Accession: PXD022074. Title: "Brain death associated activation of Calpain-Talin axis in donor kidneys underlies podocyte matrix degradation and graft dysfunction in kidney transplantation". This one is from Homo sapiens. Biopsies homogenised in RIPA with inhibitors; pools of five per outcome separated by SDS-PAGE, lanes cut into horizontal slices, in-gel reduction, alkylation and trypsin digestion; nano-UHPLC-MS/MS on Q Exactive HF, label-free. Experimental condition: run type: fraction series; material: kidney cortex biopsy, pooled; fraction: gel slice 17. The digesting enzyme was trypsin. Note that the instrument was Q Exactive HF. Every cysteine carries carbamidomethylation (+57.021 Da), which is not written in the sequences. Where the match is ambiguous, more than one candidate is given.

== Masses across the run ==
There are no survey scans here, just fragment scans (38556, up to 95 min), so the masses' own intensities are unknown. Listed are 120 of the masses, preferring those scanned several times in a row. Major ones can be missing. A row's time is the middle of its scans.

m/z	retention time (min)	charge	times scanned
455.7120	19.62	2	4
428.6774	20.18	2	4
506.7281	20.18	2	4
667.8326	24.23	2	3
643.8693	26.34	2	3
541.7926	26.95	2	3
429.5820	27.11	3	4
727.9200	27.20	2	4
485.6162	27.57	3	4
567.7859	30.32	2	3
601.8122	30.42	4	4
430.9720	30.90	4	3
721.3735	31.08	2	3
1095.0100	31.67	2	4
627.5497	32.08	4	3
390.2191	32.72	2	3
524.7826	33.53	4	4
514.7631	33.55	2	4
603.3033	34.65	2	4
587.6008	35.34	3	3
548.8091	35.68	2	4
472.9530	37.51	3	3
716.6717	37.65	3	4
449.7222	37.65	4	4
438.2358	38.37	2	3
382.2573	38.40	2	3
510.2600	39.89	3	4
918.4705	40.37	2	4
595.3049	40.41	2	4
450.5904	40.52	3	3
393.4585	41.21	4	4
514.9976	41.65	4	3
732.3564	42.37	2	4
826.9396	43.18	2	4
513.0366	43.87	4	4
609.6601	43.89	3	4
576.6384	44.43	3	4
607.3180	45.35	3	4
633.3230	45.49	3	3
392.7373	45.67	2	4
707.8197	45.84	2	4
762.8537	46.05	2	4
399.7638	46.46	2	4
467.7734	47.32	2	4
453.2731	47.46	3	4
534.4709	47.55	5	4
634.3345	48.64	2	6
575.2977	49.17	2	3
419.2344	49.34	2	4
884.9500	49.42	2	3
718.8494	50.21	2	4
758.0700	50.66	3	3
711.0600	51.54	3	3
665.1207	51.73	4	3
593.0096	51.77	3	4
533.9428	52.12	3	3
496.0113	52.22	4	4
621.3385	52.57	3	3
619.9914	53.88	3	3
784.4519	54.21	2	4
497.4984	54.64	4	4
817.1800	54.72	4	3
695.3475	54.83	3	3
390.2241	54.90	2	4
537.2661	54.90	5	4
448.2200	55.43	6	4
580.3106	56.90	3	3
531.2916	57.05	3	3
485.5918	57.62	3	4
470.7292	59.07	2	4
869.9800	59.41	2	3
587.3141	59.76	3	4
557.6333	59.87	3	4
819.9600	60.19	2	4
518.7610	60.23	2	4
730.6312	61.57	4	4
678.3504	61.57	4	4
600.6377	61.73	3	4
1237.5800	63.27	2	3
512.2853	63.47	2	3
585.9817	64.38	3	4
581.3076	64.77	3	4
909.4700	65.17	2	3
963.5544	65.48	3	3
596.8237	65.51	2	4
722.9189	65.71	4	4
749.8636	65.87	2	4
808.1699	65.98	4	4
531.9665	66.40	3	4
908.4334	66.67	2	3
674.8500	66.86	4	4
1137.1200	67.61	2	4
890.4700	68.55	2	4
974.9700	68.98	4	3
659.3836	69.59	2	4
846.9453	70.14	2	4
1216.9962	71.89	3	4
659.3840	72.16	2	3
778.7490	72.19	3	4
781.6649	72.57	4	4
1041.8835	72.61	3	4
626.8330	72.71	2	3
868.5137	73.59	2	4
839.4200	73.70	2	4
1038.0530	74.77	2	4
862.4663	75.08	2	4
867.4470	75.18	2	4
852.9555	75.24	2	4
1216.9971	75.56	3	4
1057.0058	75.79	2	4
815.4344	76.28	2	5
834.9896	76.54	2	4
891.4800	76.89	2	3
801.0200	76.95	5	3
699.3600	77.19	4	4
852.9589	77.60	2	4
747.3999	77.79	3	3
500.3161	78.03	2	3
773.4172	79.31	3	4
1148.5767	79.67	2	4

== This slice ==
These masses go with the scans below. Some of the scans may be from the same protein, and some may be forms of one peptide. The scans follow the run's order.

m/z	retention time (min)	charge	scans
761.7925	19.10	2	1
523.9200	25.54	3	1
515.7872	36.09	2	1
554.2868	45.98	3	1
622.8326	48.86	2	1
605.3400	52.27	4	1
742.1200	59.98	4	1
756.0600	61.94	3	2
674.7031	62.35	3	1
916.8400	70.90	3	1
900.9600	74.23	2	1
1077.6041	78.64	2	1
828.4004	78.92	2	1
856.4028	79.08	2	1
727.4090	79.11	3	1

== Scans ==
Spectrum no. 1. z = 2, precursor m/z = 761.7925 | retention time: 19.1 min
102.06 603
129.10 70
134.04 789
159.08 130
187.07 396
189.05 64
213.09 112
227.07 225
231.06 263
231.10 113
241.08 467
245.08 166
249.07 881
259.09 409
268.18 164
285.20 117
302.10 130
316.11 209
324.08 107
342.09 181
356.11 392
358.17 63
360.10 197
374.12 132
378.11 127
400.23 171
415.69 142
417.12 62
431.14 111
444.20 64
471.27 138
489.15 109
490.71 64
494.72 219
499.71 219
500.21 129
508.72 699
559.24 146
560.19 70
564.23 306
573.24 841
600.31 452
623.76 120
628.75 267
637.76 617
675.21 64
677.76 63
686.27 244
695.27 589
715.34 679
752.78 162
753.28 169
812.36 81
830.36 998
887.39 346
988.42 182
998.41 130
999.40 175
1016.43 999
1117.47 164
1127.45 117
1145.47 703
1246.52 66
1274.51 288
Putative IDs:
  KRDAEDDGEEEDD: firm
Protein: Acidic leucine-rich nuclear phosphoprotein 32 family member E (ANP32E, Q9BTT0)
Peaks accounted for:
y1+	134.04
y2+	249.07
y3+	378.11
b2+	285.20
b3+	400.23
b4+	471.27
b5+	600.31
b6+	715.34
b6++	358.17
b7+	830.36
b7++	415.69
b8+	887.39
b8++	444.20
b9+	1016.43
b9++	508.72
b10+	1145.47
b10++	573.24
b11+	1274.51
b11++	637.76
b12++	695.27
y2-H2O+	231.06
y3-H2O+	360.10
y4-H2O+	489.15
y6-H2O+	675.21
b2-NH3+	268.18
b7-H2O+	812.36
b9-NH3+	999.40
b9-H2O++	499.71
b9-NH3++	500.21
b10-H2O++	564.23
b11-H2O++	628.75
b12-H2O++	686.27
a10+	1117.47
a11+	1246.52
precursor-H2O++	752.78
precursor-NH3++	753.28
internal DA-CO	159.08
internal DA	187.07
internal ED-H2O	227.07
internal EE-CO	231.10
internal EE-H2O	241.08
internal ED	245.08
internal EE	259.09
internal DGE	302.10
internal DAE	316.11
internal EED-H2O	356.11
internal EED	374.12
internal EDDG	417.12
internal DAED	431.14
E immonium	102.06

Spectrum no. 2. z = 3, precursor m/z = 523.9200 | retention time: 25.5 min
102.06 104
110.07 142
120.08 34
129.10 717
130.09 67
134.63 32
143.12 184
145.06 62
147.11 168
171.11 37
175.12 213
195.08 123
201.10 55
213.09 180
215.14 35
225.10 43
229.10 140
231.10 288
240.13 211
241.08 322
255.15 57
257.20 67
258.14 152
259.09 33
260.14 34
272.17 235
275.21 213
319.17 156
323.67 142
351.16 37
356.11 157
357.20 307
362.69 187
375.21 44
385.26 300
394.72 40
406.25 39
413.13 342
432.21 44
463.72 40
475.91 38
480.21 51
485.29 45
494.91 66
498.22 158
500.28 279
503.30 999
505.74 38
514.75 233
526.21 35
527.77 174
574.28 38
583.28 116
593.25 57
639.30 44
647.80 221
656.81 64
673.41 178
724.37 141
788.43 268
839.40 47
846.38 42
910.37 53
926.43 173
Putative IDs:
  SGLEEKSDSHDIPR: firm
Protein: Heme A synthase COX15 (COX15, Q7KZN9)
Peaks accounted for:
y1+	175.12
y2+	272.17
y3+	385.26
y4+	500.28
y5++	319.17
y6+	724.37
y6++	362.69
y7+	839.40
y8+	926.43
y8++	463.72
y9++	527.77
y11++	656.81
y12+++	475.91
y13+++	494.91
b2+	145.06
b3+	258.14
b8+	846.38
b11++	593.25
y2-NH3+	255.15
y10-H2O++	583.28
y11-H2O++	647.80
b3-H2O+	240.13
b5-H2O+	498.22
E immonium	102.06
H immonium	110.07

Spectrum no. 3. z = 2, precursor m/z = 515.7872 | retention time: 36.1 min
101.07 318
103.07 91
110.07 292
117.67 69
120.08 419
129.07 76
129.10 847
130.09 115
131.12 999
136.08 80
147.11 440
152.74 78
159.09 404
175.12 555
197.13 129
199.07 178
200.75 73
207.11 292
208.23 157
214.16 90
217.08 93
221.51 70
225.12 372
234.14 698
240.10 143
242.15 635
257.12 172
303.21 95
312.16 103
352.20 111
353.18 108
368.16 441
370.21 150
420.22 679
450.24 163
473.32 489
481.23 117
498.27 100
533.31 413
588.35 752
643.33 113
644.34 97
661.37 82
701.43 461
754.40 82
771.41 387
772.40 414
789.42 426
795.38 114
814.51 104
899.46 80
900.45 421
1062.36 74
Putative IDs:
  LQQQLWSK: firm
Protein: Polyprenol dehydrogenase (DHRSX, Q8N5I4)
Peaks accounted for:
y1+	147.11
y2+	234.14
y3+	420.22
y4+	533.31
y5+	661.37
y6+	789.42
b2+	242.15
b3+	370.21
b4+	498.27
y1-H2O+	129.10
y1-NH3+	130.09
y5-NH3+	644.34
y6-H2O+	771.41
y6-NH3+	772.40
y7-NH3+	900.45
y7-H2O++	450.24
b2-NH3+	225.12
b3-H2O+	352.20
b3-NH3+	353.18
a2+	214.16
internal QQ	257.12
Q immonium	101.07
W immonium	159.09

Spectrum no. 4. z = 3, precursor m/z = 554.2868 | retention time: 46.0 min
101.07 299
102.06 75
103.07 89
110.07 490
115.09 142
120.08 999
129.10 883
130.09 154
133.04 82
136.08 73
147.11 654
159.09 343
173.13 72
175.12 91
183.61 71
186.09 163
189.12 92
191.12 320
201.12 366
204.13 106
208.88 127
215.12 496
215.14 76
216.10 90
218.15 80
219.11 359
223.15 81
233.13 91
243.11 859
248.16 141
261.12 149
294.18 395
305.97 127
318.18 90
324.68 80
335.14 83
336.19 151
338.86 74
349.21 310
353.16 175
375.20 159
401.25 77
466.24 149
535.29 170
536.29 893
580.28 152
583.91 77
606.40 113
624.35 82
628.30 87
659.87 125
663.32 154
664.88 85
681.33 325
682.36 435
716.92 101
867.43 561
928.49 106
Putative IDs:
  SQHINTLGQFWTTK: firm
Protein: Short-chain dehydrogenase/reductase 3 (DHRS3, O75911)
Peaks accounted for:
y1+	147.11
y2+	248.16
y3+	349.21
y4+	535.29
y5+	682.36
y7+	867.43
b2+	216.10
b3+	353.16
b4+	466.24
b5+	580.28
b6+	681.33
y1-H2O+	129.10
y1-NH3+	130.09
b3-H2O+	335.14
b6-H2O+	663.32
internal GQ	186.09
internal TL	215.14
Q immonium	101.07
H immonium	110.07
F immonium	120.08
W immonium	159.09

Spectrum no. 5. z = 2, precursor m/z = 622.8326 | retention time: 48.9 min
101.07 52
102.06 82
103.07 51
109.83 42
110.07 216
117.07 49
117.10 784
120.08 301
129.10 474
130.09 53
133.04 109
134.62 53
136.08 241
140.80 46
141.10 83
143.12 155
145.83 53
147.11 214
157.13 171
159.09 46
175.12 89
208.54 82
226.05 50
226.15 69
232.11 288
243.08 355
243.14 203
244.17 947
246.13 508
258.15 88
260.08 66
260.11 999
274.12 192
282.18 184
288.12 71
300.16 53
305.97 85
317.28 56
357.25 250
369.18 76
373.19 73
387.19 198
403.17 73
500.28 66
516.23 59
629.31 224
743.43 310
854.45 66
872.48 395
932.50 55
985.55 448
Putative IDs:
  VCLESAVELPK: firm
Protein: Lys-63-specific deubiquitinase BRCC36 (BRCC3, P46736)
Peaks accounted for:
y1+	147.11
y2+	244.17
y3+	357.25
y7+	743.43
y8+	872.48
y9+	985.55
b2+	260.11
b3+	373.19
y1-H2O+	129.10
y1-NH3+	130.09
y2-H2O+	226.15
y8-H2O+	854.45
a2+	232.11
internal LE	243.14
internal CL-CO	246.13
internal SAV	258.15
internal CL	274.12
internal ESA	288.12
internal ESAV	387.19
internal CLE	403.17
E immonium	102.06
C(cam) immonium	133.04

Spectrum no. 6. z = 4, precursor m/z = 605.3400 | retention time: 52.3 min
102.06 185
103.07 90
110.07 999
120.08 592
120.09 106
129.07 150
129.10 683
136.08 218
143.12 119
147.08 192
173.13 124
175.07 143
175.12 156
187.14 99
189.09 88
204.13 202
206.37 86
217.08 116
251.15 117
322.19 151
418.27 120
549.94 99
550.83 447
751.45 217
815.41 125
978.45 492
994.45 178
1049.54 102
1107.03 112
Putative IDs:
  SSEYERIEIPIHIVPHVTIGK selected as M+1: good
Protein: a variant or close relative of Lys-63-specific deubiquitinase BRCC36 (BRCC3, P46736)
Peaks accounted for:
y2+	204.13
y4+	418.27
y7+	751.45
y10++	550.83
b2+	175.07
b8+	994.45
y1-H2O+	129.10
a2+	147.08
internal SE-CO	189.09
internal SE	217.08
E immonium	102.06
H immonium	110.07
Y immonium	136.08

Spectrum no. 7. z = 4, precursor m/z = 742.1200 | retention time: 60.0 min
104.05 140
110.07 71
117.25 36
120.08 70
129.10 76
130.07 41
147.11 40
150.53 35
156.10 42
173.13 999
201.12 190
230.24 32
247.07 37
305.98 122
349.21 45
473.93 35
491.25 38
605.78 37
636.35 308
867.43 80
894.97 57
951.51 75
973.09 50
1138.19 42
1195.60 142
Putative IDs:
  SLMDSDDDALLKSQHINTLGQFWTTK selected as M+1: good
Protein: Short-chain dehydrogenase/reductase 3 (DHRS3, O75911)
Peaks accounted for:
y1+	147.11
y3+	349.21
y7+	867.43
y10+	1195.60
y15++	894.97
y16++	951.51
b2+	201.12
y1-H2O+	129.10
a2+	173.13
internal MD	247.07
M immonium	104.05
H immonium	110.07
F immonium	120.08

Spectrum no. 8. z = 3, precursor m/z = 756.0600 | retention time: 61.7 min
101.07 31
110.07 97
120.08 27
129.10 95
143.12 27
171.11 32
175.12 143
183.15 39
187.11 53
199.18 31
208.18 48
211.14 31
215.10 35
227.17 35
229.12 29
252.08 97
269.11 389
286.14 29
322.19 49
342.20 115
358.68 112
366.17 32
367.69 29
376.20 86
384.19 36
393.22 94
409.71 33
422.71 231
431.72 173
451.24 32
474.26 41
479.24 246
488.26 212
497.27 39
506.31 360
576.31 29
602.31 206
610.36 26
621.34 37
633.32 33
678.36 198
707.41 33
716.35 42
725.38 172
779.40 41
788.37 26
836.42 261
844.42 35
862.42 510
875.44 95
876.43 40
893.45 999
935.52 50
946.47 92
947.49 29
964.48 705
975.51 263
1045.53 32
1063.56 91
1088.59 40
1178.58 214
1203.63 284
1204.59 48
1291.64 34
Putative IDs:
  MHPLPGTQLLDVAGGTGDIAFR: firm
Protein: 2-methoxy-6-polyprenyl-1,4-benzoquinol methylase, mitochondrial (COQ5, Q5HYK3)
Peaks accounted for:
y1+	175.12
y2+	322.19
y3+	393.22
y4+	506.31
y5+	621.34
y6+	678.36
y7+	779.40
y8+	836.42
y9+	893.45
y10+	964.48
y11+	1063.56
y12+	1178.58
b2+	269.11
b4+	479.24
b6+	633.32
b7++	367.69
b8+	862.42
b8++	431.72
b9+	975.51
b9++	488.26
b10+	1088.59
b11+	1203.63
b11++	602.31
y3-NH3+	376.20
y8-H2O++	409.71
y9-H2O+	875.44
y9-NH3+	876.43
y10-H2O+	946.47
y11-H2O+	1045.53
b7-H2O+	716.35
b7-H2O++	358.68
b8-H2O+	844.42
b8-H2O++	422.71
internal VA-CO	143.12
internal VA	171.11
internal PL-CO	183.15
internal DV-CO	187.11
internal LL-CO	199.18
internal PL	211.14
internal DV	215.10
internal LL	227.17
internal LD	229.12
internal DVA	286.14
internal LLD	342.20
internal PGTQ	384.19
internal PGTQL	497.27
internal PGTQLL	610.36
Q immonium	101.07
H immonium	110.07
F immonium	120.08

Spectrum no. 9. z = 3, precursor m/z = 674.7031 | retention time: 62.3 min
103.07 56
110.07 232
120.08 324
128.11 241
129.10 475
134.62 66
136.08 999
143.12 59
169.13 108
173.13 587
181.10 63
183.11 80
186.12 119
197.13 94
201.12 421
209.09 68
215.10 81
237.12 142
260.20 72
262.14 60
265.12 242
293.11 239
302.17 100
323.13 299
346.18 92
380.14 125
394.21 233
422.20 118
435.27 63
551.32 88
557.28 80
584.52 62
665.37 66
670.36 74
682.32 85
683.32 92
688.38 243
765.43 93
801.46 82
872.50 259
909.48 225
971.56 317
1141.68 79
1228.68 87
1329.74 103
Putative IDs:
  VTYESLTSGIVAIHSGFKL: firm
Protein: 2-methoxy-6-polyprenyl-1,4-benzoquinol methylase, mitochondrial (COQ5, Q5HYK3)
Peaks accounted for:
y2+	260.20
y5+	551.32
y6+	688.38
y7+	801.46
y8+	872.50
y9+	971.56
y11+	1141.68
y12+	1228.68
y13+	1329.74
y13++	665.37
y15++	765.43
b2+	201.12
y6-H2O+	670.36
b2-H2O+	183.11
b3-H2O+	346.18
a2+	173.13
internal TY-CO	237.12
internal TY	265.12
internal YE	293.11
internal SLT	302.17
internal YES	380.14
H immonium	110.07
F immonium	120.08
Y immonium	136.08

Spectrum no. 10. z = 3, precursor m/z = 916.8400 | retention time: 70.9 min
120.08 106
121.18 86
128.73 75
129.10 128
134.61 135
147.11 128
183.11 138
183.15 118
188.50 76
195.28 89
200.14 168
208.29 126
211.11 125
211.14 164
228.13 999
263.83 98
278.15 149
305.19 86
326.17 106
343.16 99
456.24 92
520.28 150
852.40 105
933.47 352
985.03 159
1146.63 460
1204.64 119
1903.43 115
Putative IDs:
  LNLDPLITHTLNLDKINEAVELMK selected as M+1: good
Protein: Alcohol dehydrogenase 6 (ADH6, P28332)
Peaks accounted for:
y1+	147.11
y2+	278.15
y4+	520.28
y8+	933.47
y17++	985.03
y20++	1146.63
b2+	228.13
b4+	456.24
y1-H2O+	129.10
b2-NH3+	211.11
a2+	200.14
internal PL-CO	183.15
internal PL	211.14
internal LDP	326.17
internal NLD	343.16

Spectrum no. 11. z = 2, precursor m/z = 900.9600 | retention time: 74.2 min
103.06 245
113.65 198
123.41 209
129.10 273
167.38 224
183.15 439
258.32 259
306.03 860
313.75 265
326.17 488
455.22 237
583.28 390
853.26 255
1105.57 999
Putative IDs:
  [Delta:H(2)C(2)]-LADEQLSSVIQDMAVR: tentative
Protein: sn-1-specific diacylglycerol lipase ABHD11 (ABHD11, Q8NFV4), if the peptide is right
Peaks accounted for:
y10+	1105.57
b3+	326.17
b4+	455.22
b5+	583.28
a2+	183.15

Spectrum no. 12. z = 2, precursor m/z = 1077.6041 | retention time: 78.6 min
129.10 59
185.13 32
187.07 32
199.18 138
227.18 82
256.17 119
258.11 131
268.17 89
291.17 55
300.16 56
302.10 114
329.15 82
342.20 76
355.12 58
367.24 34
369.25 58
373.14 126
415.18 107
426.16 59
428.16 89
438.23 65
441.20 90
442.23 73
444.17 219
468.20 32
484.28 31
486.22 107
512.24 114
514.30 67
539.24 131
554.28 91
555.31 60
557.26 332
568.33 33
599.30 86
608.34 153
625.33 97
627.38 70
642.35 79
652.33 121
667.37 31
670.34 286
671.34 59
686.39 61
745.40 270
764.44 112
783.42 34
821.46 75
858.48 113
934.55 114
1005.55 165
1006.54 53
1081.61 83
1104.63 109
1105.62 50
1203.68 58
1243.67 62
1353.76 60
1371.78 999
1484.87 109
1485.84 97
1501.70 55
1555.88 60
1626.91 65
Putative IDs:
  LLDGEAALPAVVFLHGLFGSK: firm
Protein: sn-1-specific diacylglycerol lipase ABHD11 (ABHD11, Q8NFV4)
Peaks accounted for:
y3+	291.17
y4+	438.23
y6+	608.34
y7+	745.40
y8+	858.48
y9+	1005.55
y10+	1104.63
y11+	1203.68
y13+	1371.78
y13++	686.39
y14+	1484.87
y15+	1555.88
y16+	1626.91
b2+	227.18
b3+	342.20
b6+	599.30
b7+	670.34
b8+	783.42
y1-H2O+	129.10
y13-H2O+	1353.76
b7-H2O+	652.33
a2+	199.18
a7+	642.35
internal AL	185.13
internal GE	187.07
internal AAL	256.17
internal GEA	258.11
internal PAV	268.17
internal DGE	302.10
internal GEAA	329.15
internal PAVV	367.24
internal DGEA	373.14
internal LDGE	415.18
internal PAVVF	514.30
internal PAVVFL	627.38

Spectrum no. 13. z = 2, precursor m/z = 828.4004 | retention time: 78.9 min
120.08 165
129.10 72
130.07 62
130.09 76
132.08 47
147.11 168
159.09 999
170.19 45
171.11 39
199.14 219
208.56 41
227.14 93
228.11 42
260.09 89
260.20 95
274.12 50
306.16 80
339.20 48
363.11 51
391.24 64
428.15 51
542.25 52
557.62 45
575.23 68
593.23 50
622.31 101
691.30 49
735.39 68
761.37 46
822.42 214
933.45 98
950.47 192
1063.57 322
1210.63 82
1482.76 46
Putative IDs:
  DGSWFIQSLCAMLK: firm
Protein: Caspase-3 (CASP3, P42574)
Peaks accounted for:
y1+	147.11
y2+	260.20
y3+	391.24
y5+	622.31
y6+	735.39
y7+	822.42
y8+	950.47
y9+	1063.57
y10+	1210.63
b3+	260.09
b5+	593.23
y1-H2O+	129.10
y1-NH3+	130.09
y8-NH3+	933.45
b4-H2O+	428.15
b5-H2O+	575.23
internal SW	274.12
internal CAM	363.11
F immonium	120.08
W immonium	159.09

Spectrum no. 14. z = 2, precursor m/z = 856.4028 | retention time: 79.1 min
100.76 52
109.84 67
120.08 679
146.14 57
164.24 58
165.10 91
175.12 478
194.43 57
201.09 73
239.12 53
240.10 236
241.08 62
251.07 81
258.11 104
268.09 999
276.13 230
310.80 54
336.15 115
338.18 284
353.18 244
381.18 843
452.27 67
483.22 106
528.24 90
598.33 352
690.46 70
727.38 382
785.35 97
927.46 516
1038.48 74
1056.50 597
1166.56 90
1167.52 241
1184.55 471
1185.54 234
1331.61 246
Putative IDs:
  RDQQQNYCSFIPR: speculative
Peaks accounted for:
y1+	175.12
y8+	1056.50
y9+	1184.55
b4+	528.24
y8-H2O+	1038.48
y9-H2O+	1166.56
y9-NH3+	1167.52
F immonium	120.08

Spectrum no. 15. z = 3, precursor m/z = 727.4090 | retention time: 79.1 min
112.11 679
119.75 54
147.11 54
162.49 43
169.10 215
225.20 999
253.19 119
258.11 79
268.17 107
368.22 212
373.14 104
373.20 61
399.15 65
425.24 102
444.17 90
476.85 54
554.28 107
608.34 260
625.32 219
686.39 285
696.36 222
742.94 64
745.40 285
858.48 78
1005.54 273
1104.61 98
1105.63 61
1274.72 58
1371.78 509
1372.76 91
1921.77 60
Against scan 12, this peptide measures about 26.01 Da heavier. Recurring here: scan 12's y6+, y7+, y8+, y9+, y10+, y13+ and y13++. Shifted by that mass: that scan's b2+ to 253.19, b3+ to 368.22, b6+ to 625.32, b7+ to 696.36.
Putative IDs:
  [Delta:H(2)C(2)]-LLDGEAALPAVVFLHGLFGSK: good
Protein: sn-1-specific diacylglycerol lipase ABHD11 (ABHD11, Q8NFV4)
Peaks accounted for:
y1+	147.11
y6+	608.34
y7+	745.40
y7++	373.20
y8+	858.48
y9+	1005.54
y10+	1104.61
y12+	1274.72
y13+	1371.78
y13++	686.39
y14++	742.94
b2+	253.19
b3+	368.22
b4+	425.24
b5+	554.28
b6+	625.32
b7+	696.36
a1+	112.11
a2+	225.20
internal PA	169.10
internal GEA	258.11
internal PAV	268.17
internal DGEA	373.14

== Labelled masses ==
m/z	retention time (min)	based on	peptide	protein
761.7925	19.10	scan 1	KRDAEDDGEEEDD	ANP32E
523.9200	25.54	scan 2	SGLEEKSDSHDIPR	COX15
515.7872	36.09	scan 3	LQQQLWSK	DHRSX
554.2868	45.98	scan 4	SQHINTLGQFWTTK	DHRS3
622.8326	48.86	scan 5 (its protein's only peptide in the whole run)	VCLESAVELPK	BRCC3 (rests on one peptide)
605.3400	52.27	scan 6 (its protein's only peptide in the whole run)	SSEYERIEIPIHIVPHVTIGK selected as M+1	a variant or close relative of BRCC3 (rests on one peptide)
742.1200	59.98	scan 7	SLMDSDDDALLKSQHINTLGQFWTTK selected as M+1	DHRS3
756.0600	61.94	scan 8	MHPLPGTQLLDVAGGTGDIAFR	COQ5
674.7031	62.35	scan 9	VTYESLTSGIVAIHSGFKL	COQ5
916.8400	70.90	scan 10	LNLDPLITHTLNLDKINEAVELMK selected as M+1	ADH6
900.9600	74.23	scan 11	[Delta:H(2)C(2)]-LADEQLSSVIQDMAVR (only a guess)	ABHD11, if the peptide is right
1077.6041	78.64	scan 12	LLDGEAALPAVVFLHGLFGSK	ABHD11
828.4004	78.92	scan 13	DGSWFIQSLCAMLK	CASP3
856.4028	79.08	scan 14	RDQQQNYCSFIPR (only a guess)	-
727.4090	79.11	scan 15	[Delta:H(2)C(2)]-LLDGEAALPAVVFLHGLFGSK	ABHD11

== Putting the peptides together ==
- Scans 4 and 7: 2 peptides of Short-chain dehydrogenase/reductase 3 (DHRS3, O75911). These scans cover residues 131-156 of its 302 residues.
- Scans 5 and 6: 2 peptides of Lys-63-specific deubiquitinase BRCC36 (BRCC3, P46736) or of its close relatives.
- Scans 8 and 9: 2 peptides of 2-methoxy-6-polyprenyl-1,4-benzoquinol methylase, mitochondrial (COQ5, Q5HYK3). These scans cover residues 102-123 and 309-327 of its 327 residues.